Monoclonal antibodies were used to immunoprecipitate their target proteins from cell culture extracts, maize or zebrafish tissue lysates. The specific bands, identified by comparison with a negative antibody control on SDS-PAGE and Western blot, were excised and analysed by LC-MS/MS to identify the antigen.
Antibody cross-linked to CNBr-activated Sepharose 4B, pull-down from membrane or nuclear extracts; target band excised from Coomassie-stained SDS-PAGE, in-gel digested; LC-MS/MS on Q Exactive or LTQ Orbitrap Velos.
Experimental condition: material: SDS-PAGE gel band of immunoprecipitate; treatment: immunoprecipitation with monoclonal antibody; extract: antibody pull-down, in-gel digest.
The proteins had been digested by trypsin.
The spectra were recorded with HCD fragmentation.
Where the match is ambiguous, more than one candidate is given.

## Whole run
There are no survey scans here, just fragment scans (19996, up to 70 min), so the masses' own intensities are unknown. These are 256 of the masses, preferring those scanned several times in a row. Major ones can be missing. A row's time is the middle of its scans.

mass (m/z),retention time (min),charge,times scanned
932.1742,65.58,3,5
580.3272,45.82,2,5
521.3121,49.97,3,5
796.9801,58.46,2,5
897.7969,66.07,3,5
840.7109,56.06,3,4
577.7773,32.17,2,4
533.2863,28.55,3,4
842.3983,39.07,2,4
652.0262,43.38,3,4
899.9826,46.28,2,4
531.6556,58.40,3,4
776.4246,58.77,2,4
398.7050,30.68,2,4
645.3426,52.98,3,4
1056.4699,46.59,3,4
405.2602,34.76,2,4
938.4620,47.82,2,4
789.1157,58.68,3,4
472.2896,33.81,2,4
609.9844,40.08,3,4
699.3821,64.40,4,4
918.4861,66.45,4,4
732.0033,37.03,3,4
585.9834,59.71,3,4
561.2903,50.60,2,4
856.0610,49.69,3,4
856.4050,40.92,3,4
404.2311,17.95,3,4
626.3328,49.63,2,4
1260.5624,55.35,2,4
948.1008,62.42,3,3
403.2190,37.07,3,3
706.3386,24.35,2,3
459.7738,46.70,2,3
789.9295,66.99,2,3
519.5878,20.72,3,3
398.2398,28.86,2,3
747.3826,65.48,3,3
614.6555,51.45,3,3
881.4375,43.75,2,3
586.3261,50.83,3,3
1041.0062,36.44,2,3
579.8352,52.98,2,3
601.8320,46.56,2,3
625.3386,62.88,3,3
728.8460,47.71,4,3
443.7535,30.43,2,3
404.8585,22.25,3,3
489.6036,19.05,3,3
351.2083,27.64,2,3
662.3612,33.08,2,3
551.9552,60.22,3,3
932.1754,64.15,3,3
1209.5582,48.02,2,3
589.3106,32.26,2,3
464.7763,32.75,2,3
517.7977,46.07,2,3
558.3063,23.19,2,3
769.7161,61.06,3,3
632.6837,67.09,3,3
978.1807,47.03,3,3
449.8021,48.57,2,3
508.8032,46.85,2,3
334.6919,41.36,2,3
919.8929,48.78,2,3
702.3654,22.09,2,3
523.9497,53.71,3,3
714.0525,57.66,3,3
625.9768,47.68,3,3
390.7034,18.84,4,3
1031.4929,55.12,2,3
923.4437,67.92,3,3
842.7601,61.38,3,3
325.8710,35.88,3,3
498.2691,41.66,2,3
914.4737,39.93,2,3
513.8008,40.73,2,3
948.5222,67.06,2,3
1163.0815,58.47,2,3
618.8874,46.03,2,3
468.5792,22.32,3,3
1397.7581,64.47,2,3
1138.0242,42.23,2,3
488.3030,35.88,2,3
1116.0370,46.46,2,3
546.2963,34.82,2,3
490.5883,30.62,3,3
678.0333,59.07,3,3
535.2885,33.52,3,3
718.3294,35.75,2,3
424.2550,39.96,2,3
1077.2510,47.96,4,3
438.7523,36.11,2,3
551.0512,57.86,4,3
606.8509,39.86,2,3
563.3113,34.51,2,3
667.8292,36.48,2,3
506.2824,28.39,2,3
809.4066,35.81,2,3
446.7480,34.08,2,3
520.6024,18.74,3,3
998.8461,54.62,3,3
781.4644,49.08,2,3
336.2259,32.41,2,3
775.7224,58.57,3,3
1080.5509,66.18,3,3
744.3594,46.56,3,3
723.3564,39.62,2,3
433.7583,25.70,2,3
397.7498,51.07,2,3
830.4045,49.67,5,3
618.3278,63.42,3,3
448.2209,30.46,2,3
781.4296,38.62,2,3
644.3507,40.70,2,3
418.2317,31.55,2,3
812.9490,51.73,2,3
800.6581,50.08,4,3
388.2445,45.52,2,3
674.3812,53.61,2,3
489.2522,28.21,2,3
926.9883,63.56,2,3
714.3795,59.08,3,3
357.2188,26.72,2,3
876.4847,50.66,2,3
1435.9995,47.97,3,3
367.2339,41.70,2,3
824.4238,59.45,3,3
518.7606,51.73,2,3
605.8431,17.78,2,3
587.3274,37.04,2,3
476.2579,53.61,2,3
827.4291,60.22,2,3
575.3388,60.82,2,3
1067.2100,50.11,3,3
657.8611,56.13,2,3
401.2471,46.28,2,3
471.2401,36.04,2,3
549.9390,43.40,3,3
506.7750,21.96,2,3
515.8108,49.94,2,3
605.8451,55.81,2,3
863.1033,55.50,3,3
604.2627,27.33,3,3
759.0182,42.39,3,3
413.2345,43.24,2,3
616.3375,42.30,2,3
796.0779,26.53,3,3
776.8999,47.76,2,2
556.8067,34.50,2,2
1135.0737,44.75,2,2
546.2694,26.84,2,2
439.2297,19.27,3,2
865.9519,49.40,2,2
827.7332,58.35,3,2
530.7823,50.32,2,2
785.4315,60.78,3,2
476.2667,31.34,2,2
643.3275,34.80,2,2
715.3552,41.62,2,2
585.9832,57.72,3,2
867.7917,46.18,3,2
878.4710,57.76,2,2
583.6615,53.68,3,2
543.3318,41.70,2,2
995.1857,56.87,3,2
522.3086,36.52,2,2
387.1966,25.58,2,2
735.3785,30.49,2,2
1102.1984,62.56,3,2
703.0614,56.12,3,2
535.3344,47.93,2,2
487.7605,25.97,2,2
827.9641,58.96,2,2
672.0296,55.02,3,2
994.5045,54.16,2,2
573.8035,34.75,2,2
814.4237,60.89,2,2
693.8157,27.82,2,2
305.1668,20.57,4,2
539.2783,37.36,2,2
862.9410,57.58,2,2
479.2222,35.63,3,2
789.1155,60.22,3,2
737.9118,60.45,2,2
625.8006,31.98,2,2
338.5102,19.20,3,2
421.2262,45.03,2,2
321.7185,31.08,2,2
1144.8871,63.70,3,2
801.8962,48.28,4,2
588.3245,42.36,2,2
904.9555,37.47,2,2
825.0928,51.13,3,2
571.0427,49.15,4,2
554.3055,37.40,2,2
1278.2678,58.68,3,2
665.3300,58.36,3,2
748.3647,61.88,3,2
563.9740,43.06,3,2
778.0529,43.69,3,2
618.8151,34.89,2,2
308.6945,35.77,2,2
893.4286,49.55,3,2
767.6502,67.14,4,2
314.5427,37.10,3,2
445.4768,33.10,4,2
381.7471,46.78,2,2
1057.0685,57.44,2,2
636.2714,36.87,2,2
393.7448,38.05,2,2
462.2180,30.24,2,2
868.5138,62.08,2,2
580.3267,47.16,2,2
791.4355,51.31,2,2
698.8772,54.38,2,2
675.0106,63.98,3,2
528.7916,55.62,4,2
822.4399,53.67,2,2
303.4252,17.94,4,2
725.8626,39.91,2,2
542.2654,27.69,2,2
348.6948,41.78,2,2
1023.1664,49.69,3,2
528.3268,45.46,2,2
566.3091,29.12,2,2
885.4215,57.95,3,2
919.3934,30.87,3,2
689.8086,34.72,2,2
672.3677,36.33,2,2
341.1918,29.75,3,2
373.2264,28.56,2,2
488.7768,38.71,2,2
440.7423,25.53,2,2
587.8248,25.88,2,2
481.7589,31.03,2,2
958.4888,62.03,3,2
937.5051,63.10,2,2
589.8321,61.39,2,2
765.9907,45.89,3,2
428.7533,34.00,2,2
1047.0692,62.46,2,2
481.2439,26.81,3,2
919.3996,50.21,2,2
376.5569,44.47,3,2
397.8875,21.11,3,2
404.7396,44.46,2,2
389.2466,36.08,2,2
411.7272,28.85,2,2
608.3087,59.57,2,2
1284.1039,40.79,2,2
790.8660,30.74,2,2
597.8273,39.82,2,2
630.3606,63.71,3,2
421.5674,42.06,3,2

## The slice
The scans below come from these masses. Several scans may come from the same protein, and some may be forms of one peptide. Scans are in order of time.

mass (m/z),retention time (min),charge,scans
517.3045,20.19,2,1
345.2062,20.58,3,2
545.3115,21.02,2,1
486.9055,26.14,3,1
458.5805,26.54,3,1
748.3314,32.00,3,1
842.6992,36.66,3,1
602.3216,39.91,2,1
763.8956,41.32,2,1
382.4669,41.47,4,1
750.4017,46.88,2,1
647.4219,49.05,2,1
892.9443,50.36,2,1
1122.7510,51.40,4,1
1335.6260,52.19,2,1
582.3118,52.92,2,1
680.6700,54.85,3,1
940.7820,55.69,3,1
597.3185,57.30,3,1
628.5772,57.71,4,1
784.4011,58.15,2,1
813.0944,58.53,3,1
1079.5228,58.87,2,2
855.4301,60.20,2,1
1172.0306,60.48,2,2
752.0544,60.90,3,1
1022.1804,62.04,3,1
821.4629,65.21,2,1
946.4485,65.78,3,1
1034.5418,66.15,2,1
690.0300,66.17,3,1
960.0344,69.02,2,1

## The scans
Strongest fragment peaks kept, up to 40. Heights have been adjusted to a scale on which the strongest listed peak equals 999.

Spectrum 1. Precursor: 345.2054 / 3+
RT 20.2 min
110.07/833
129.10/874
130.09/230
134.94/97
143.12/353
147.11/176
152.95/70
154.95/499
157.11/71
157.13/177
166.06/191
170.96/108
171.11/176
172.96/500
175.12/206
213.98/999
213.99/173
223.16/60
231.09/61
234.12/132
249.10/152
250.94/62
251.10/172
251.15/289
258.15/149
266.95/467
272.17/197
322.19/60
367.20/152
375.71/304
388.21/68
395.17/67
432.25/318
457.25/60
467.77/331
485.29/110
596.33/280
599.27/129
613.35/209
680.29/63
Candidate: VALHQGRPR (secure)
From: Pre-mRNA-splicing factor SYF1 (XAB2, Q9HCS7, Homo sapiens)
Ion assignments: {"immonium H": 110.07, "a(2)": 143.12, "y(1)-H2O": 157.11, "b(2)": 171.11, "y(1)": 175.12, "y(2)": 272.17, "int. ALH": 322.19, "y(6)-NH3^2": 367.20, "y(6)^2": 375.71, "y(7)^2": 432.25, "y(8)^2": 467.77, "y(4)": 485.29, "y(5)-NH3": 596.33, "y(5)": 613.35}

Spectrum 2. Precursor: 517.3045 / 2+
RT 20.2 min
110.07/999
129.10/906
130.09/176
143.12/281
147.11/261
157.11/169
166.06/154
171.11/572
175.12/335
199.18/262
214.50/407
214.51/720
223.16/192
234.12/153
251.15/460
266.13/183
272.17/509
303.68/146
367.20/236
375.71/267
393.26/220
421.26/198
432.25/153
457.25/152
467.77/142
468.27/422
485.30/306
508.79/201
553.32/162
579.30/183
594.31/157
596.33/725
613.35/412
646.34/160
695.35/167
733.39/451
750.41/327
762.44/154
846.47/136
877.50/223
Same neutral mass as scan 1, in a different charge state and at about the same time. The peaks in common include scan 1's b(2), y(1), y(2), y(4), y(5), y(6)^2, y(7)^2 and y(8)^2.
Candidate: VALHQGRPR (secure)
From: Pre-mRNA-splicing factor SYF1 (XAB2, Q9HCS7, Homo sapiens)
Ion assignments: {"immonium H": 110.07, "a(2)": 143.12, "y(1)-H2O": 157.11, "b(2)": 171.11, "y(1)": 175.12, "int. LH-CO": 223.16, "int. LH": 251.15, "int. HQ": 266.13, "y(2)": 272.17, "y(6)-NH3^2": 367.20, "y(6)^2": 375.71, "a(4)": 393.26, "b(4)": 421.26, "y(7)^2": 432.25, "y(8)^2": 467.77, "y(4)-NH3": 468.27, "y(4)": 485.30, "precursor-NH3^2": 508.79, "y(5)-NH3": 596.33, "y(5)": 613.35, "y(6)-NH3": 733.39, "y(6)": 750.41, "b(7)": 762.44, "y(7)-NH3": 846.47}

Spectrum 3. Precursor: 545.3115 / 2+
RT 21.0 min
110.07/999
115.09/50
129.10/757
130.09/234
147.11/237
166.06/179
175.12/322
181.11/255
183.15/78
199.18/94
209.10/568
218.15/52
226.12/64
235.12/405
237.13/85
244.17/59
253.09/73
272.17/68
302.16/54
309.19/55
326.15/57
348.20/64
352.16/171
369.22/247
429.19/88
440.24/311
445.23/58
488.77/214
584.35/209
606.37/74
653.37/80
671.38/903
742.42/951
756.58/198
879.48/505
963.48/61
Candidate: LPHASSKPPR (secure)
From: Nucleoporin NDC1 (NDC1, Q9BTX1, Homo sapiens)
Ion assignments: {"immonium H": 110.07, "y(1)": 175.12, "int. HA-CO": 181.11, "a(2)": 183.15, "int. HA": 209.10, "int. PH": 235.12, "y(2)": 272.17, "b(3)": 348.20, "y(3)": 369.22, "y(8)^2": 440.24, "y(9)^2": 488.77, "y(5)": 584.35, "y(6)-H2O": 653.37, "y(6)": 671.38, "y(7)": 742.42, "y(8)": 879.48}

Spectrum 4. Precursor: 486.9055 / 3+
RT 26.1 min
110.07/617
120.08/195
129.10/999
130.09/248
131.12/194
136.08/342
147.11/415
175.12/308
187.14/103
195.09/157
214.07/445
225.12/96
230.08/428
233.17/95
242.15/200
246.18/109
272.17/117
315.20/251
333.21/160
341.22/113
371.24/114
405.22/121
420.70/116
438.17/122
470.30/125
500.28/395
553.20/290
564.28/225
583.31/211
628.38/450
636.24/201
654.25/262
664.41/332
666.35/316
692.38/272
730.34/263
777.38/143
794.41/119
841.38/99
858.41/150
Candidate: HGNEDTIKEM[+15.9949]LR (secure)
From: Pre-mRNA-splicing factor SYF1 (XAB2, Q9HCS7, Homo sapiens)
Ion assignments: {"immonium H": 110.07, "y(1)": 175.12, "b(2)": 195.09, "y(3)-CH4SO": 371.24, "b(4)": 438.17, "y(4)-CH4SO": 500.28, "b(5)": 553.20, "y(4)": 564.28, "y(5)-CH4SO": 628.38, "b(6)-H2O": 636.24, "b(6)": 654.25, "y(5)": 692.38}

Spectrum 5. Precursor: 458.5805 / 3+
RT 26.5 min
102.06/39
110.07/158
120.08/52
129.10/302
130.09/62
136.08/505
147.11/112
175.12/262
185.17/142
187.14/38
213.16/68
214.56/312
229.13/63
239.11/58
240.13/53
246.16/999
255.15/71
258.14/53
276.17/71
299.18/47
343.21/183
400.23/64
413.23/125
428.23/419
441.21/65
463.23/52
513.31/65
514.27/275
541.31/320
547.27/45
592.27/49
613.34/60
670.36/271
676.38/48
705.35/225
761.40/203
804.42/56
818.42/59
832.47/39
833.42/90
Candidate: RAAEIYGVTHTR (secure)
From: Pre-mRNA-splicing factor SYF1 (XAB2, Q9HCS7, Homo sapiens)
Ion assignments: {"immonium E": 102.06, "immonium H": 110.07, "immonium Y": 136.08, "y(1)": 175.12, "int. TH": 239.11, "int. GVT-H2O": 240.13, "int. GVT": 258.14, "y(2)": 276.17, "b(3)": 299.18, "a(4)": 400.23, "y(3)": 413.23, "b(4)": 428.23, "a(5)": 513.31, "y(4)": 514.27, "b(5)": 541.31, "y(5)": 613.34, "y(6)": 670.36, "b(7)": 761.40, "y(7)": 833.42}

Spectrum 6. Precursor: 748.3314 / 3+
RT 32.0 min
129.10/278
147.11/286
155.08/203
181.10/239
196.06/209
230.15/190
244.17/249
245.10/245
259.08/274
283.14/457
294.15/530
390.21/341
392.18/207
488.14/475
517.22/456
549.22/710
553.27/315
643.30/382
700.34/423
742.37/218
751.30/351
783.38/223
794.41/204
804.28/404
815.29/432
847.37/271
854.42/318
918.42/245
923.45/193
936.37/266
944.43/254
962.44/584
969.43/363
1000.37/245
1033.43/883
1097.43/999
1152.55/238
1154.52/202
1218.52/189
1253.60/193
Candidate: VSGSATGTVSDLAPGQSGM[+15.9949]DDM[+15.9949]K (probable)
From: Pre-mRNA-splicing factor SYF1 (XAB2, Q9HCS7, Homo sapiens)
Ion assignments: {"y(1)-H2O": 129.10, "y(1)": 147.11, "y(2)-CH4SO": 230.15, "int. PGQ": 283.14, "y(2)": 294.15, "y(10)-CH4SO^2": 517.22, "y(10)^2": 549.22, "b(8)-H2O": 643.30, "b(9)-H2O": 742.37, "y(7)-CH4SO": 751.30, "y(7)": 815.29, "y(9)-CH4SO": 936.37, "b(11)-H2O": 944.43, "b(11)": 962.44, "y(9)": 1000.37, "y(10)-CH4SO": 1033.43, "y(10)": 1097.43}
Probably mixed in: EM[+15.9949]NDAAM[+15.9949]FYTNR [z=2] - y(3) 390.21, y(4) 553.27, y(5) 700.34, y(6) 847.37, y(7) 918.42, y(10) 1218.52

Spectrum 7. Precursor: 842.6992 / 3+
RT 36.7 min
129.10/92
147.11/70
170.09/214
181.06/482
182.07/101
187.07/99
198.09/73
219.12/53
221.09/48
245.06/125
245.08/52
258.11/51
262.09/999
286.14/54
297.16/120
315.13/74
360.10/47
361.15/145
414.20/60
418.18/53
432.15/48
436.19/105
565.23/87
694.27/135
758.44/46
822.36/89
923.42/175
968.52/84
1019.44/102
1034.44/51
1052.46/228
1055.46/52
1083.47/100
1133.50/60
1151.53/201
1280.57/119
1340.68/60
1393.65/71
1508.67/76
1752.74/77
Candidate: NM[+15.9949]VGAGEVDEDLEVETKEEC[+57.0215]EK (secure)
From: Splicing factor 45 (RBM17, Q96I25, Homo sapiens)
Ion assignments: {"y(1)-H2O": 129.10, "y(1)": 147.11, "int. GE": 187.07, "b(2)-CH4SO": 198.09, "b(2)-NH3": 245.06, "int. DE": 245.08, "int. AGE": 258.11, "b(2)": 262.09, "int. GEV": 286.14, "b(3)-CH4SO": 297.16, "int. GAGE": 315.13, "int. DED": 360.10, "b(3)": 361.15, "b(4)": 418.18, "y(3)": 436.19, "y(4)": 565.23, "y(5)": 694.27, "y(6)": 822.36, "y(7)": 923.42, "y(17)^2": 1019.44, "y(8)-H2O": 1034.44, "y(8)": 1052.46, "y(19)^2": 1083.47, "y(9)": 1151.53, "y(10)": 1280.57, "y(11)": 1393.65, "y(12)": 1508.67, "y(14)": 1752.74}

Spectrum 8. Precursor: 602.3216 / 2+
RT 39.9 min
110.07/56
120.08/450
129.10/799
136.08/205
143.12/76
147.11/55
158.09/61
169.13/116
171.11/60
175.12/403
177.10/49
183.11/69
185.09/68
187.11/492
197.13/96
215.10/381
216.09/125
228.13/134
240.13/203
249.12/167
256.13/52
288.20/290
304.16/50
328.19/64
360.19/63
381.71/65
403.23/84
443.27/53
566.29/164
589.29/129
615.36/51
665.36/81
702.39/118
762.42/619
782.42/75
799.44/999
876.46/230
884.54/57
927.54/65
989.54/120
Candidate: DVLNPVYVER (secure)
From: Nondiscriminating glutamyl-tRNA synthetase EARS2, mitochondrial (EARS2, Q5JPH6, Homo sapiens)
Ion assignments: {"immonium Y": 136.08, "y(1)-NH3": 158.09, "int. PV-CO": 169.13, "y(1)": 175.12, "a(2)": 187.11, "int. PV": 197.13, "b(2)": 215.10, "int. LN": 228.13, "y(2)": 304.16, "b(3)": 328.19, "int. PVY": 360.19, "y(6)^2": 381.71, "y(3)": 403.23, "y(4)": 566.29, "y(5)": 665.36, "y(6)": 762.42, "y(7)": 876.46, "y(8)": 989.54}

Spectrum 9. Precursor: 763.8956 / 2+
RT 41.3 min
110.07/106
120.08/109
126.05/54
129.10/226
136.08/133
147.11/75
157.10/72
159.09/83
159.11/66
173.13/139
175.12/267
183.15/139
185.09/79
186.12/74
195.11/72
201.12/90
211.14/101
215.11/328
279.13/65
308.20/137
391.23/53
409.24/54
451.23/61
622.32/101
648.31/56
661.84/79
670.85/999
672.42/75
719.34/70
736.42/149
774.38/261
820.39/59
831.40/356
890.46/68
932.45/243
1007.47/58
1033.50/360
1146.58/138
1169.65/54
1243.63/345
Candidate: VSPPLTTGPPEFER (secure)
From: Leukotriene C4 synthase (LTC4S, Q16873, Homo sapiens)
Ion assignments: {"immonium F": 120.08, "int. SP-CO": 157.10, "a(2)": 159.11, "y(1)": 175.12, "int. PL-CO": 183.15, "int. SP": 185.09, "int. PP": 195.11, "int. PL": 211.14, "int. PPL": 308.20, "int. PPLT": 409.24, "y(3)": 451.23, "y(11)^2": 622.32, "y(12)-H2O^2": 661.84, "y(12)^2": 670.85, "y(6)": 774.38, "y(7)": 831.40, "y(8)": 932.45, "y(9)": 1033.50, "y(10)": 1146.58, "y(11)": 1243.63}

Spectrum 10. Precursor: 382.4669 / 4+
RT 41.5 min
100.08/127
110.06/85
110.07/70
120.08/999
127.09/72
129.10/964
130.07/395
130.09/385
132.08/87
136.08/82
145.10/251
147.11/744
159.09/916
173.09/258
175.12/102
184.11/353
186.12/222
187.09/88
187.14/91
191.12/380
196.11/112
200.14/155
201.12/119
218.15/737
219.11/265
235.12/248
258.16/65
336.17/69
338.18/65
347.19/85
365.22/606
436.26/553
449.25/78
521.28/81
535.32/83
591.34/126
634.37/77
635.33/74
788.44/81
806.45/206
Candidate: ATGKPHTLWVAFAK (secure)
From: Pre-mRNA-splicing factor SYF1 (XAB2, Q9HCS7, Homo sapiens)
Ion assignments: {"immonium H": 110.07, "immonium F": 120.08, "y(1)-H2O": 129.10, "y(1)-NH3": 130.09, "a(2)": 145.10, "y(1)": 147.11, "immonium W": 159.09, "b(2)": 173.09, "int. GK": 186.12, "int. AF-CO": 191.12, "y(2)-H2O": 200.14, "y(2)-NH3": 201.12, "y(2)": 218.15, "int. AF": 219.11, "int. PH": 235.12, "int. PHT": 336.17, "b(7)-H2O^2": 338.18, "b(7)^2": 347.19, "y(3)": 365.22, "y(4)": 436.26, "int. PHTL": 449.25, "y(5)": 535.32, "int. PHTLW": 635.33, "b(8)-H2O": 788.44, "b(8)": 806.45}

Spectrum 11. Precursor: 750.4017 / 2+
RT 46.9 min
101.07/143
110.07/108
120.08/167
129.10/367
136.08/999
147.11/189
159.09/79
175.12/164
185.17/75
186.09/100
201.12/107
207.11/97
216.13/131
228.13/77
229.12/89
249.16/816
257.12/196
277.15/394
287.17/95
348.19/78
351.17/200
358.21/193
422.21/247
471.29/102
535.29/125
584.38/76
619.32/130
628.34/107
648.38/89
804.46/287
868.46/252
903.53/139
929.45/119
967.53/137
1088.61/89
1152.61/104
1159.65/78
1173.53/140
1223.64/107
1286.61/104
Candidate: LYAGQVGYLIAGM[+15.9949]K (secure)
From: Translation factor GUF1, mitochondrial (GUF1, Q8N442, Homo sapiens)
Ion assignments: {"immonium Q": 101.07, "y(1)-H2O": 129.10, "immonium Y": 136.08, "y(1)": 147.11, "int. GQ": 186.09, "int. QV": 228.13, "a(2)": 249.16, "int. AGQ": 257.12, "b(2)": 277.15, "y(3)-CH4SO": 287.17, "b(3)": 348.19, "y(3)": 351.17, "y(4)-CH4SO": 358.21, "y(4)": 422.21, "y(5)-CH4SO": 471.29, "y(5)": 535.29, "y(6)-CH4SO": 584.38, "y(6)": 648.38, "y(8)-CH4SO": 804.46, "y(8)": 868.46, "y(9)-CH4SO": 903.53, "y(9)": 967.53, "y(11)-CH4SO": 1088.61, "y(11)": 1152.61, "y(12)-CH4SO": 1159.65, "y(12)": 1223.64}

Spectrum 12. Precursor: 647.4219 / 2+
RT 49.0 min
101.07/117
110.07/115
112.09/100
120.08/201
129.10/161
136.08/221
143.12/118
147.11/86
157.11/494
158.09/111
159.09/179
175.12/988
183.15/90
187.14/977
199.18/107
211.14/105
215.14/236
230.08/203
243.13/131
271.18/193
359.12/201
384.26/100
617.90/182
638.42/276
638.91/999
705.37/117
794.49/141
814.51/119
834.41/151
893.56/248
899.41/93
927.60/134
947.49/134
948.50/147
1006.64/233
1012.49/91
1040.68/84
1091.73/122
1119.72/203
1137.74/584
Candidate: RPLLLNSVLLR (secure)
From: Pre-mRNA-splicing factor SYF1 (XAB2, Q9HCS7, Homo sapiens)
Ion assignments: {"immonium R-NH3": 112.09, "y(1)-H2O": 157.11, "y(1)-NH3": 158.09, "y(1)": 175.12, "int. PL-CO": 183.15, "int. PL": 211.14, "y(2)-NH3": 271.18, "y(3)-NH3": 384.26, "precursor-H2O^2": 638.42, "precursor-NH3^2": 638.91, "b(7)": 794.49, "y(7)": 814.51, "b(8)": 893.56, "y(8)": 927.60, "b(9)": 1006.64, "y(9)": 1040.68, "a(10)": 1091.73, "b(10)": 1119.72, "y(10)": 1137.74}

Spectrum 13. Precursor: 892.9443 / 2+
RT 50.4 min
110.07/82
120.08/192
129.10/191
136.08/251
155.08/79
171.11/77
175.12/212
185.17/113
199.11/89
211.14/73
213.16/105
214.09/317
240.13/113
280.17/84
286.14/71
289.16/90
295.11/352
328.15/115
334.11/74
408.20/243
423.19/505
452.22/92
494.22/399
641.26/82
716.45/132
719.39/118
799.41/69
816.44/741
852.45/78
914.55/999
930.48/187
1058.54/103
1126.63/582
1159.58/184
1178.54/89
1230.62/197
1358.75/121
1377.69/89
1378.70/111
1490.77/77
Candidate: FM[+15.9949]LFATQNPPGLYGGR (secure)
From: Midasin (MDN1, Q9NU22, Homo sapiens)
Ion assignments: {"immonium F": 120.08, "immonium Y": 136.08, "int. PG": 155.08, "int. GL": 171.11, "y(1)": 175.12, "y(3)": 289.16, "b(2)": 295.11, "b(3)": 408.20, "y(4)": 452.22, "y(7)": 719.39, "y(8)-NH3": 799.41, "y(8)": 816.44, "y(9)": 930.48, "y(10)": 1058.54, "y(11)": 1159.58, "y(12)": 1230.62, "y(13)": 1377.69, "y(13) isotope": 1378.70, "y(14)": 1490.77}

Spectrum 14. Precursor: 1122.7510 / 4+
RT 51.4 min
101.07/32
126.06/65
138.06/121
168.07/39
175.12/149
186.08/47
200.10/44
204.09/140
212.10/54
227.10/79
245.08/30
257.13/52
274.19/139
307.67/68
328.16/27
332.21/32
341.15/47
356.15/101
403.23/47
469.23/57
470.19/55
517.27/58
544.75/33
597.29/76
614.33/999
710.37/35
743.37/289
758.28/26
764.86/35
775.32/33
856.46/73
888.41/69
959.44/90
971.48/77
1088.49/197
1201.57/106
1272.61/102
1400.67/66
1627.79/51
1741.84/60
Candidate: SDASREELAELAQQVNPEEIQLGEDEDEDEM[+15.9949]DLEPNEVR at M+1 (probable)
From: Pre-mRNA-splicing factor SYF1 (XAB2, Q9HCS7, Homo sapiens)
Ion assignments: {"immonium Q": 101.07, "y(1)": 175.12, "int. AQ": 200.10, "int. NP": 212.10, "int. PE": 227.10, "int. ED": 245.08, "int. QQ": 257.13, "y(2)": 274.19, "y(5)^2": 307.67, "int. AQQ": 328.16, "int. NPE": 341.15, "int. PEE": 356.15, "y(3)": 403.23, "int. PEEI": 469.23, "int. NPEE": 470.19, "y(4)": 517.27, "b(10)^2": 544.75, "int. PEEIQ": 597.29, "y(5)": 614.33, "int. PEEIQL": 710.37, "y(6)": 743.37, "b(14)^2": 764.86, "b(7)": 775.32, "y(7)": 856.46, "b(8)": 888.41, "b(9)": 959.44, "y(8)": 971.48, "b(10)": 1088.49, "b(11)": 1201.57, "b(12)": 1272.61, "b(13)": 1400.67, "b(15)": 1627.79, "b(16)": 1741.84}

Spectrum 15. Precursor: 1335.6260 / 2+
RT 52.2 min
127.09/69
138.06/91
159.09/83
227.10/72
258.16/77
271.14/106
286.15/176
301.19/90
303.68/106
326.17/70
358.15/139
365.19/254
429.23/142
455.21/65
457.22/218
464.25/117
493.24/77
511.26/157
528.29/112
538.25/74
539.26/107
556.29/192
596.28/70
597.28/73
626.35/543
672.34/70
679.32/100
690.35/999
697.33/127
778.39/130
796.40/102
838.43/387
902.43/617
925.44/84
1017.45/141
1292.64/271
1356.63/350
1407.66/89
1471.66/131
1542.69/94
Candidate: VWGNVGTVEWADPIEDPDPEVM[+15.9949]AK (probable)
From: Heterogeneous nuclear ribonucleoprotein Q (SYNCRIP, O60506, Homo sapiens)
Ion assignments: {"immonium W": 159.09, "int. PE": 227.10, "a(2)": 258.16, "int. GNV": 271.14, "b(2)": 286.15, "y(3)-CH4SO": 301.19, "int. DPI": 326.17, "int. WGN": 358.15, "y(3)": 365.19, "a(4)": 429.23, "int. DPIE": 455.21, "b(4)": 457.22, "y(4)": 464.25, "a(5)": 528.29, "int. PDPEV": 538.25, "b(5)-NH3": 539.26, "b(5)": 556.29, "b(6)-NH3": 596.28, "y(6)-CH4SO": 626.35, "y(6)-H2O": 672.34, "y(6)": 690.35, "b(7)-NH3": 697.33, "b(8)-NH3": 796.40, "y(8)-CH4SO": 838.43, "y(8)": 902.43, "b(9)-NH3": 925.44, "y(9)": 1017.45, "y(12)-CH4SO": 1292.64, "y(12)": 1356.63, "y(13)-CH4SO": 1407.66, "y(13)": 1471.66, "y(14)": 1542.69}

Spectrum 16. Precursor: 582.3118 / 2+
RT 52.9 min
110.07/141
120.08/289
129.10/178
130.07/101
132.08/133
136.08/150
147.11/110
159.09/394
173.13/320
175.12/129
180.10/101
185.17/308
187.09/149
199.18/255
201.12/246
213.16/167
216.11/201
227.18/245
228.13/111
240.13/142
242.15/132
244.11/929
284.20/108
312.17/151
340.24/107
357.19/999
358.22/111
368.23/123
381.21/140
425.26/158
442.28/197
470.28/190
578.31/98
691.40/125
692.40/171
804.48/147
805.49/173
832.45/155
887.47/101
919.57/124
Candidate: VLIM[+15.9949]YFFSK (probable)
From: Nucleoporin NDC1 (NDC1, Q9BTX1, Homo sapiens)
Ion assignments: {"immonium F": 120.08, "y(1)-H2O": 129.10, "immonium Y": 136.08, "y(1)": 147.11, "a(2)": 185.17, "b(2)": 213.16, "y(3)": 381.21, "y(7)-CH4SO": 887.47}

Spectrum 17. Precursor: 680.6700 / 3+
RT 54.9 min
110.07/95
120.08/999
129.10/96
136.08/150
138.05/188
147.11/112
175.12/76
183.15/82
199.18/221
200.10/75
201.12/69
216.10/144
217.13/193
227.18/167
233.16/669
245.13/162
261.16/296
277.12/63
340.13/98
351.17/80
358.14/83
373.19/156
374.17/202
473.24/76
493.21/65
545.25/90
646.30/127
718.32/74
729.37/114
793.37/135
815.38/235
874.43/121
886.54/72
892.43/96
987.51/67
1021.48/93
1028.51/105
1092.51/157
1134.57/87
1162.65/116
Candidate: no peptide assigned

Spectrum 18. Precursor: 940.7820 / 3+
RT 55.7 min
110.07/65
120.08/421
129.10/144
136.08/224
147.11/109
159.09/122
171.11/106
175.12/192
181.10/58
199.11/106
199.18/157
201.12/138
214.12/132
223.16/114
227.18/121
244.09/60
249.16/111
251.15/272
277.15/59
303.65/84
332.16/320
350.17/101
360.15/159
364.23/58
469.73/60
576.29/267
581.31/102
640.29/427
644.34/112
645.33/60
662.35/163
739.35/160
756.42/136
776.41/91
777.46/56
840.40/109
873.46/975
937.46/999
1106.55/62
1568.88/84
Candidate: TTFVNVIASGQFNEDM[+15.9949]IPTVGFNM[+15.9949]R (probable)
From: ADP-ribosylation factor-like protein 8A (ARL8A, Q96BM9, Homo sapiens)
Ion assignments: {"immonium F": 120.08, "int. PT-CO": 171.11, "y(1)": 175.12, "int. PT-H2O": 181.10, "int. PT": 199.11, "int. TV": 201.12, "int. VN": 214.12, "int. NE": 244.09, "b(3)-H2O": 332.16, "b(3)": 350.17, "y(5)-CH4SO": 576.29, "y(5)": 640.29, "b(6)-H2O": 644.34, "b(6)-NH3": 645.33, "b(6)": 662.35, "y(6)": 739.35, "y(7)-CH4SO": 776.41, "y(7)": 840.40, "y(8)-CH4SO": 873.46, "y(8)": 937.46}

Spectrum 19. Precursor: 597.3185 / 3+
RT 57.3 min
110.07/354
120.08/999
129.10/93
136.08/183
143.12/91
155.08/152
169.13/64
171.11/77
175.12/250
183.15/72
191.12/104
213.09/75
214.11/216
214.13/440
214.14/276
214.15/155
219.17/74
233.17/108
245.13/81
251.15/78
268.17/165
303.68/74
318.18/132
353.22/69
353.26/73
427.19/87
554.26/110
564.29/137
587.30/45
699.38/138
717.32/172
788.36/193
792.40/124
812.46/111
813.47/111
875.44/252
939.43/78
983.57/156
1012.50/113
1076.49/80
Candidate: LGFLGLLHM[+15.9949]EVFNQR (secure)
From: Translation factor GUF1, mitochondrial (GUF1, Q8N442, Homo sapiens)
Ion assignments: {"immonium H": 110.07, "immonium F": 120.08, "a(2)": 143.12, "b(2)": 171.11, "y(1)": 175.12, "b(3)": 318.18, "y(4)": 564.29, "y(6)": 792.40, "y(7)-CH4SO": 875.44, "y(7)": 939.43, "y(8)-CH4SO": 1012.50, "y(8)": 1076.49}

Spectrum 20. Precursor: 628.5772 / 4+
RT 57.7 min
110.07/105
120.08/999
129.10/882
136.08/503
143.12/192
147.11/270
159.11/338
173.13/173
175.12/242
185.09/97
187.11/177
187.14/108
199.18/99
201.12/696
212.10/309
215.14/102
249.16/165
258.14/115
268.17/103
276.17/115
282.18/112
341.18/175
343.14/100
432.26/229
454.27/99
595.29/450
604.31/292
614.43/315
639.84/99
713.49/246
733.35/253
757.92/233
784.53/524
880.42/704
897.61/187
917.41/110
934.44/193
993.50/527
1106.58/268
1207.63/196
Candidate: FKGFDPNQLSVATLLFEGDREK (secure)
From: Alkyldihydroxyacetonephosphate synthase, peroxisomal (AGPS, O00116, Homo sapiens)
Ion assignments: {"immonium F": 120.08, "y(1)-H2O": 129.10, "y(1)": 147.11, "int. SV-CO": 159.11, "int. LS-CO": 173.13, "int. SV": 187.11, "int. TL-CO": 187.14, "int. LS": 201.12, "int. PN": 212.10, "int. TL": 215.14, "y(2)-H2O": 258.14, "b(2)": 276.17, "y(3)": 432.26, "b(5)": 595.29, "y(5)": 604.31, "y(11)^2": 639.84, "y(6)": 733.35, "y(7)": 880.42, "b(8)-NH3": 917.41, "b(8)": 934.44, "y(8)": 993.50, "y(9)": 1106.58, "y(10)": 1207.63}

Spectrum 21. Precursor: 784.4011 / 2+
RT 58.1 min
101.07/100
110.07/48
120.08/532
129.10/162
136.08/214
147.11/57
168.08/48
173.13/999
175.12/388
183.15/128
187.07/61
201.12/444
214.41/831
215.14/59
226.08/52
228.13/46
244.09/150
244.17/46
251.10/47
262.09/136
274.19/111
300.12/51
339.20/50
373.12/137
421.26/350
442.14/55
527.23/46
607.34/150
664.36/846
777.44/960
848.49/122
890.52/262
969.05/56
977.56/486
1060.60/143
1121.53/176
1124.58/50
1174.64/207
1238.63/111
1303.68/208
Candidate: TVENM[+15.9949]SIIGWFVR (secure)
From: 1-acyl-sn-glycerol-3-phosphate acyltransferase beta (AGPAT2, O15120, Homo sapiens)
Ion assignments: {"immonium F": 120.08, "a(2)": 173.13, "y(1)": 175.12, "b(2)": 201.12, "int. EN-H2O": 226.08, "int. EN": 244.09, "int. NM[+15.9949]": 262.09, "y(2)": 274.19, "y(3)": 421.26, "y(4)": 607.34, "y(5)": 664.36, "y(6)": 777.44, "y(7)": 890.52, "y(8)": 977.56, "y(9)-CH4SO": 1060.60, "y(9)": 1124.58, "y(10)-CH4SO": 1174.64, "y(10)": 1238.63, "y(11)-CH4SO": 1303.68}

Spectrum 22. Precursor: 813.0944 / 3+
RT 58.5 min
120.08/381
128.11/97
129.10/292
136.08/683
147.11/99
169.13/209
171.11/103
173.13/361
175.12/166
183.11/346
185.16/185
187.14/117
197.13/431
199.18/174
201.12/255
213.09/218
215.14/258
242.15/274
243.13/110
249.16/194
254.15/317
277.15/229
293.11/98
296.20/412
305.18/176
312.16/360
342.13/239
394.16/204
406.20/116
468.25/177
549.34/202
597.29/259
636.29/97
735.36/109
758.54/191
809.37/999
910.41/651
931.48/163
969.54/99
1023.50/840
Candidate: VTEYLEPVVLGTIITPDEYTGK (probable)
From: Translation factor GUF1, mitochondrial (GUF1, Q8N442, Homo sapiens)
Ion assignments: {"y(1)-H2O": 129.10, "immonium Y": 136.08, "y(1)": 147.11, "int. PV-CO": 169.13, "int. LG": 171.11, "a(2)": 173.13, "b(2)-H2O": 183.11, "int. TI-CO": 187.14, "int. PV": 197.13, "b(2)": 201.12, "int. PD": 213.09, "int. TI": 215.14, "int. LE": 243.13, "int. YL-CO": 249.16, "int. YL": 277.15, "int. EY": 293.11, "int. PVV": 296.20, "y(3)": 305.18, "b(3)-H2O": 312.16, "int. PDE": 342.13, "int. TEY": 394.16, "int. EYL": 406.20, "y(4)": 468.25, "y(5)": 597.29, "b(6)": 735.36, "y(7)": 809.37, "y(8)": 910.41, "b(8)": 931.48, "y(9)": 1023.50}

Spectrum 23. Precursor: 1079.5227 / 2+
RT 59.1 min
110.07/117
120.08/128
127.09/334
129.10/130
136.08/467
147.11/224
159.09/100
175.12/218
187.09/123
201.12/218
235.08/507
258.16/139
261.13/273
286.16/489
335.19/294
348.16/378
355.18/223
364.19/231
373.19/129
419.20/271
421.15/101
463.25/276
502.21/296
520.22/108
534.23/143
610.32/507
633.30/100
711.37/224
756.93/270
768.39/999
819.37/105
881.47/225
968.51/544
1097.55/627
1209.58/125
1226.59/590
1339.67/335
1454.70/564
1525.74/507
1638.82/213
Candidate: VWSM[+15.9949]LADLEESLGTFQSTK (secure)
From: Pre-mRNA-splicing factor SYF1 (XAB2, Q9HCS7, Homo sapiens)
Ion assignments: {"immonium F": 120.08, "y(1)-H2O": 129.10, "y(1)": 147.11, "immonium W": 159.09, "int. SL": 201.12, "int. SM[+15.9949]": 235.08, "a(2)": 258.16, "int. M[+15.9949]L": 261.13, "b(2)": 286.16, "y(3)": 335.19, "int. SM[+15.9949]L": 348.16, "b(3)-H2O": 355.18, "b(3)": 373.19, "int. SM[+15.9949]LA": 419.20, "int. WSM[+15.9949]": 421.15, "y(4)": 463.25, "b(4)-H2O": 502.21, "b(4)": 520.22, "y(5)": 610.32, "b(5)": 633.30, "y(6)": 711.37, "y(7)": 768.39, "b(7)": 819.37, "y(8)": 881.47, "y(9)": 968.51, "y(10)": 1097.55, "y(11)": 1226.59, "y(12)": 1339.67, "y(13)": 1454.70, "y(14)": 1525.74, "y(15)": 1638.82}

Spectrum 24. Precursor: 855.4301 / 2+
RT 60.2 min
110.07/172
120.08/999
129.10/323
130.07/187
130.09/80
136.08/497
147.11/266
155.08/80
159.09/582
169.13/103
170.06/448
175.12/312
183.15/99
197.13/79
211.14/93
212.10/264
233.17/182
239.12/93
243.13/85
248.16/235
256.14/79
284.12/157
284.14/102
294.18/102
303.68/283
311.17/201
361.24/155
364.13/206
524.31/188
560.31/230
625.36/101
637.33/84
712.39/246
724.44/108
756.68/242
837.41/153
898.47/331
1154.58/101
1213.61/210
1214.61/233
Candidate: WPNVSDIWSTYLTK (secure)
From: Pre-mRNA-splicing factor SYF1 (XAB2, Q9HCS7, Homo sapiens)
Ion assignments: {"y(1)-H2O": 129.10, "y(1)-NH3": 130.09, "immonium Y": 136.08, "y(1)": 147.11, "immonium W": 159.09, "y(2)": 248.16, "a(2)": 256.14, "b(2)": 284.14, "int. PNV": 311.17, "y(3)": 361.24, "y(4)": 524.31, "y(5)": 625.36, "y(6)": 712.39, "y(7)": 898.47, "y(10)": 1213.61, "y(10) isotope": 1214.61}

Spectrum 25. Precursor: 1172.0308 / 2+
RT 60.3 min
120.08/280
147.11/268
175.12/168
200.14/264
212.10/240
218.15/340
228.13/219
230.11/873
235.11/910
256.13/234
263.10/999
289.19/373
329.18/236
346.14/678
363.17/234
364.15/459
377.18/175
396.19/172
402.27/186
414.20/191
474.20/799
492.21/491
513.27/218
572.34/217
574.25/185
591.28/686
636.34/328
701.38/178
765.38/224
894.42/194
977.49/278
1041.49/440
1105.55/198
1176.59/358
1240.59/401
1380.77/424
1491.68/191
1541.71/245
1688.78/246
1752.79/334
Candidate: DFTQVFDSYAQFEESM[+15.9949]IAAK (secure)
From: Pre-mRNA-splicing factor SYF1 (XAB2, Q9HCS7, Homo sapiens)
Ion assignments: {"immonium F": 120.08, "y(1)": 147.11, "y(2)-H2O": 200.14, "int. TQ-H2O": 212.10, "y(2)": 218.15, "int. QV": 228.13, "int. TQ": 230.11, "a(2)": 235.11, "b(2)": 263.10, "y(3)": 289.19, "int. TQV": 329.18, "b(3)-H2O": 346.14, "int. YAQ": 363.17, "b(3)": 364.15, "int. FTQ": 377.18, "y(4)": 402.27, "b(4)-H2O": 474.20, "b(4)": 492.21, "y(6)-CH4SO": 572.34, "b(5)-NH3": 574.25, "b(5)": 591.28, "y(6)": 636.34, "y(7)-CH4SO": 701.38, "y(7)": 765.38, "y(8)": 894.42, "y(9)-CH4SO": 977.49, "y(9)": 1041.49, "y(10)-CH4SO": 1105.55, "y(11)-CH4SO": 1176.59, "y(11)": 1240.59, "y(14)-CH4SO": 1541.71, "y(15)-CH4SO": 1688.78, "y(15)": 1752.79}

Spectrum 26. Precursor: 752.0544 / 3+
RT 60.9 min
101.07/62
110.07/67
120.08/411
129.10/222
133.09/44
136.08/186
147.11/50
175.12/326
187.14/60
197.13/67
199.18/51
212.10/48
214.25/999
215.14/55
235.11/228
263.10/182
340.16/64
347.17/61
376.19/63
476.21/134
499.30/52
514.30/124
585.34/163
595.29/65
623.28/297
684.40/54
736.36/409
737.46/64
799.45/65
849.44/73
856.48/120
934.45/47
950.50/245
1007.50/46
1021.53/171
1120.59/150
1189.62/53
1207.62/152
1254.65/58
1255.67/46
Compared with scan 20, this peptide measures about 257.14 Da lighter. The peaks in common include scan 20's b(5) and b(8). Moved by the same mass: scan 20's y(3) to 175.12 (y(1) here), y(5) to 347.17 (y(3) here), y(6) to 476.21 (y(4) here), y(7) to 623.28 (y(5) here), y(8) to 736.36 (y(6) here).
Candidate: FKGFDPNQLSVATLLFEGDR (secure)
From: Alkyldihydroxyacetonephosphate synthase, peroxisomal (AGPS, O00116, Homo sapiens)
Ion assignments: {"immonium Q": 101.07, "immonium F": 120.08, "y(1)": 175.12, "int. TL-CO": 187.14, "int. TL-H2O": 197.13, "int. PN": 212.10, "int. TL": 215.14, "int. FD-CO": 235.11, "int. FD": 263.10, "int. PNQ": 340.16, "y(3)": 347.17, "y(4)": 476.21, "b(5)": 595.29, "y(5)": 623.28, "y(6)": 736.36, "y(7)": 849.44, "b(8)": 934.45, "y(8)": 950.50, "y(9)": 1021.53, "y(10)": 1120.59, "y(11)-H2O": 1189.62, "y(11)": 1207.62}

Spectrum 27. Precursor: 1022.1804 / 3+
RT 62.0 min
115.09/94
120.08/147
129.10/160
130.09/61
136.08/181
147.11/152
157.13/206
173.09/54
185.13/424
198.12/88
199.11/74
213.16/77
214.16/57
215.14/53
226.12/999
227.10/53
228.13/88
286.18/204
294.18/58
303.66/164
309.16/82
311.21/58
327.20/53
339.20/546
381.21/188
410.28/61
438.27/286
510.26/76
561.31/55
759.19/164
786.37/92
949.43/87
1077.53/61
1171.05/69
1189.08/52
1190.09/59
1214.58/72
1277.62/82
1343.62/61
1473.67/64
Candidate: IATPQIVINYAM[+15.9949]FLEEHKYFEESFK at M+1 (secure)
From: Pre-mRNA-splicing factor SYF1 (XAB2, Q9HCS7, Homo sapiens)
Ion assignments: {"immonium F": 120.08, "y(1)-H2O": 129.10, "y(1)-NH3": 130.09, "immonium Y": 136.08, "y(1)": 147.11, "a(2)": 157.13, "b(2)": 185.13, "b(3)": 286.18, "y(2)": 294.18, "int. VIN": 327.20, "int. PQI": 339.20, "y(3)": 381.21, "int. PQIV": 438.27, "y(4)": 510.26, "y(6)": 786.37, "y(7)": 949.43, "y(8)": 1077.53, "y(18)^2": 1171.05, "y(9)": 1214.58, "y(10)": 1343.62}

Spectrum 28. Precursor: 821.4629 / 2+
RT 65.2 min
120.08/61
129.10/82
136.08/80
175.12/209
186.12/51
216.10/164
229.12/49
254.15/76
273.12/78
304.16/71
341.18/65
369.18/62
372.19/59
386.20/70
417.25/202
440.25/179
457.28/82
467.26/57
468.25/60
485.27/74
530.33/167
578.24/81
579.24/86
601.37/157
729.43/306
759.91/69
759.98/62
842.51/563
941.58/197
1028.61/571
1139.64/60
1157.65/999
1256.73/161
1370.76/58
Candidate: LGTNVESVLQAIIER (secure)
From: Translation factor GUF1, mitochondrial (GUF1, Q8N442, Homo sapiens)
Ion assignments: {"y(1)": 175.12, "int. TN": 216.10, "int. VE": 229.12, "b(3)-H2O": 254.15, "int. GTN": 273.12, "y(2)": 304.16, "b(4)-NH3": 369.18, "int. GTNV": 372.19, "b(4)": 386.20, "y(3)": 417.25, "a(5)": 457.28, "b(5)-H2O": 467.26, "b(5)-NH3": 468.25, "b(5)": 485.27, "y(4)": 530.33, "y(5)": 601.37, "y(6)": 729.43, "y(7)": 842.51, "y(8)": 941.58, "y(9)": 1028.61, "y(10)-H2O": 1139.64, "y(10)": 1157.65, "y(11)": 1256.73, "y(12)": 1370.76}

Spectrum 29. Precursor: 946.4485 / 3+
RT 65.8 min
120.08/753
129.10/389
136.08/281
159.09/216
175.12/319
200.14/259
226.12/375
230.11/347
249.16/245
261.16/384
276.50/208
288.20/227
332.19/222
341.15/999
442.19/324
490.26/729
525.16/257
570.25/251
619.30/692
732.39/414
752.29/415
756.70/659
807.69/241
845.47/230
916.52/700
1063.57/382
Candidate: NLM[+15.9949]DFDPQTDQPDQLFALLESAANK (probable)
From: Midasin (MDN1, Q9NU22, Homo sapiens)
Ion assignments: {"immonium F": 120.08, "y(1)-H2O": 129.10, "a(2)": 200.14, "int. PQ": 226.12, "int. QT": 230.11, "y(2)": 261.16, "y(3)": 332.19, "int. DPQ": 341.15, "int. DPQT": 442.19, "y(5)": 490.26, "int. M[+15.9949]DFD": 525.16, "int. PQTDQ": 570.25, "y(6)": 619.30, "y(7)": 732.39, "b(6)": 752.29, "y(8)": 845.47, "y(9)": 916.52, "y(10)": 1063.57}

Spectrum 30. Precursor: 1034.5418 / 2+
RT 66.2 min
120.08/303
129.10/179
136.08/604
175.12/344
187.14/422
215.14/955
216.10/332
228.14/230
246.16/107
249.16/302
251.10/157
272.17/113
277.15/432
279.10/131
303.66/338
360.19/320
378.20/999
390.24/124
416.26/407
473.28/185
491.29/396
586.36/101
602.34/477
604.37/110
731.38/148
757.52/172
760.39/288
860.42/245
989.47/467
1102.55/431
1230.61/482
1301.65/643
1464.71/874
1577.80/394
Candidate: TLYLLYAQLEEEWGLAR (secure)
From: Pre-mRNA-splicing factor SYF1 (XAB2, Q9HCS7, Homo sapiens)
Ion assignments: {"immonium Y": 136.08, "y(1)": 175.12, "a(2)": 187.14, "b(2)": 215.14, "y(2)": 246.16, "int. LY-CO": 249.16, "int. LY": 277.15, "b(3)-H2O": 360.19, "b(3)": 378.20, "int. LYL": 390.24, "y(4)": 416.26, "b(4)-H2O": 473.28, "b(4)": 491.29, "b(5)-H2O": 586.36, "y(5)": 602.34, "b(5)": 604.37, "y(6)": 731.38, "y(7)": 860.42, "y(8)": 989.47, "y(9)": 1102.55, "y(10)": 1230.61, "y(11)": 1301.65, "y(12)": 1464.71, "y(13)": 1577.80}

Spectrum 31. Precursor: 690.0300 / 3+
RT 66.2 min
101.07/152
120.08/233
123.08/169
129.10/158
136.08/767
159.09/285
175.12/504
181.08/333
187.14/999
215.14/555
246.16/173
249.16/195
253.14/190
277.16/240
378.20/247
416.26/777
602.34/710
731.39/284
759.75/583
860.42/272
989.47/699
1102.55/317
Same neutral mass as scan 30, in a different charge state and at about the same time. Recurring here: that scan's y(1), y(2), y(4), y(5), y(6), y(7), y(8) and y(9).
Candidate: TLYLLYAQLEEEWGLAR (secure)
From: Pre-mRNA-splicing factor SYF1 (XAB2, Q9HCS7, Homo sapiens)
Ion assignments: {"immonium Q": 101.07, "immonium Y": 136.08, "immonium W": 159.09, "y(1)": 175.12, "a(2)": 187.14, "b(2)": 215.14, "y(2)": 246.16, "int. LY-CO": 249.16, "int. LY": 277.16, "b(3)": 378.20, "y(4)": 416.26, "y(5)": 602.34, "y(6)": 731.39, "y(7)": 860.42, "y(8)": 989.47, "y(9)": 1102.55}

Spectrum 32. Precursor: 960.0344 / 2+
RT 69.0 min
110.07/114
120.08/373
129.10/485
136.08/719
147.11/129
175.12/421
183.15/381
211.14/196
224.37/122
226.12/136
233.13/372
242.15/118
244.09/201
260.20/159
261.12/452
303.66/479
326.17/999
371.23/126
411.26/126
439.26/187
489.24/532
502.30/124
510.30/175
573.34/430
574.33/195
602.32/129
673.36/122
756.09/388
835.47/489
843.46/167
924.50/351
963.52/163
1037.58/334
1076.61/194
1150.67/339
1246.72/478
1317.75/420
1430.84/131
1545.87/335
Candidate: YPIDLAGLLQYVANQLK (secure)
From: THO complex subunit 2 (THOC2, Q8NI27, Homo sapiens)
Ion assignments: {"y(1)-H2O": 129.10, "immonium Y": 136.08, "y(1)": 147.11, "int. PI-CO": 183.15, "int. PI": 211.14, "a(2)": 233.13, "int. LQ": 242.15, "y(2)": 260.20, "b(2)": 261.12, "int. PID": 326.17, "y(3)-NH3": 371.23, "int. PIDL": 439.26, "b(4)": 489.24, "y(4)": 502.30, "int. PIDLA": 510.30, "y(5)": 573.34, "a(5)": 574.33, "b(5)": 602.32, "b(6)": 673.36, "y(7)": 835.47, "b(8)": 843.46, "y(8)": 963.52, "y(9)": 1076.61, "y(11)": 1246.72, "y(12)": 1317.75, "y(13)": 1430.84, "y(14)": 1545.87}

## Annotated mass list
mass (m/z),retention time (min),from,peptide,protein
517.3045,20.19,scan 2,VALHQGRPR,XAB2
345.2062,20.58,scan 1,VALHQGRPR,XAB2
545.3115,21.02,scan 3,LPHASSKPPR,NDC1
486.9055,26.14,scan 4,HGNEDTIKEM[+15.9949]LR,XAB2
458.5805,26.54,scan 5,RAAEIYGVTHTR,XAB2
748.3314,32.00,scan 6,VSGSATGTVSDLAPGQSGM[+15.9949]DDM[+15.9949]K,XAB2
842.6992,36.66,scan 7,NM[+15.9949]VGAGEVDEDLEVETKEEC[+57.0215]EK,RBM17
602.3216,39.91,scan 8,DVLNPVYVER,EARS2
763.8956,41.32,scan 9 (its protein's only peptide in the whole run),VSPPLTTGPPEFER,LTC4S (rests on one peptide)
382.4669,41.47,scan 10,ATGKPHTLWVAFAK,XAB2
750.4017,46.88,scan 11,LYAGQVGYLIAGM[+15.9949]K,GUF1
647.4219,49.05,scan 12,RPLLLNSVLLR,XAB2
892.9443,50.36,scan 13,FM[+15.9949]LFATQNPPGLYGGR,MDN1
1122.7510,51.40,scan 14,SDASREELAELAQQVNPEEIQLGEDEDEDEM[+15.9949]DLEPNEVR at M+1,XAB2
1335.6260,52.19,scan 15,VWGNVGTVEWADPIEDPDPEVM[+15.9949]AK,SYNCRIP
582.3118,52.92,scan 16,VLIM[+15.9949]YFFSK,NDC1
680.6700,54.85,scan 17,not assigned,-
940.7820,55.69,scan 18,TTFVNVIASGQFNEDM[+15.9949]IPTVGFNM[+15.9949]R,ARL8A
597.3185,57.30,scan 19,LGFLGLLHM[+15.9949]EVFNQR,GUF1
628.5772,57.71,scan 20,FKGFDPNQLSVATLLFEGDREK,AGPS
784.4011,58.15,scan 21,TVENM[+15.9949]SIIGWFVR,AGPAT2
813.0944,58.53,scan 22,VTEYLEPVVLGTIITPDEYTGK,GUF1
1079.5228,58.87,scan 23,VWSM[+15.9949]LADLEESLGTFQSTK,XAB2
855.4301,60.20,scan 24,WPNVSDIWSTYLTK,XAB2
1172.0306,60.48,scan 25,DFTQVFDSYAQFEESM[+15.9949]IAAK,XAB2
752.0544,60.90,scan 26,FKGFDPNQLSVATLLFEGDR,AGPS
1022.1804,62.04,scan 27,IATPQIVINYAM[+15.9949]FLEEHKYFEESFK at M+1,XAB2
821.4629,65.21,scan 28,LGTNVESVLQAIIER,GUF1
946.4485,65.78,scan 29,NLM[+15.9949]DFDPQTDQPDQLFALLESAANK,MDN1
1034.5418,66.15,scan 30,TLYLLYAQLEEEWGLAR,XAB2
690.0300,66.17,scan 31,TLYLLYAQLEEEWGLAR,XAB2
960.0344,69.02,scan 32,YPIDLAGLLQYVANQLK,THOC2

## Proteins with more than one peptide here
- Scans 1, 2, 4, 5, 6, 10, 12, 14, 23, 24, 25, 27, 30 and 31: 12 peptides of Pre-mRNA-splicing factor SYF1 (XAB2, Q9HCS7, Homo sapiens). These scans cover residues 291-310, 341-351, 364-372, 390-403, 486-504, 515-539, 550-563, 594-610, 638-649, 714-725, 748-770 and 800-838 of its 855 residues.
- Scans 3 and 16: 2 peptides of Nucleoporin NDC1 (NDC1, Q9BTX1, Homo sapiens). These scans cover residues 537-545 and 608-617 of its 674 residues.
- Scans 11, 19, 22 and 28: 4 peptides of Translation factor GUF1, mitochondrial (GUF1, Q8N442, Homo sapiens). These scans cover residues 228-242, 313-326, 402-416 and 466-487 of its 669 residues.
- Scans 13 and 29: 2 peptides of Midasin (MDN1, Q9NU22, Homo sapiens). These scans cover residues 1189-1204 and 2609-2633 of its 5596 residues.
- Scans 20 and 26: 2 peptides of Alkyldihydroxyacetonephosphate synthase, peroxisomal (AGPS, O00116, Homo sapiens). These scans cover residues 455-476 of its 658 residues.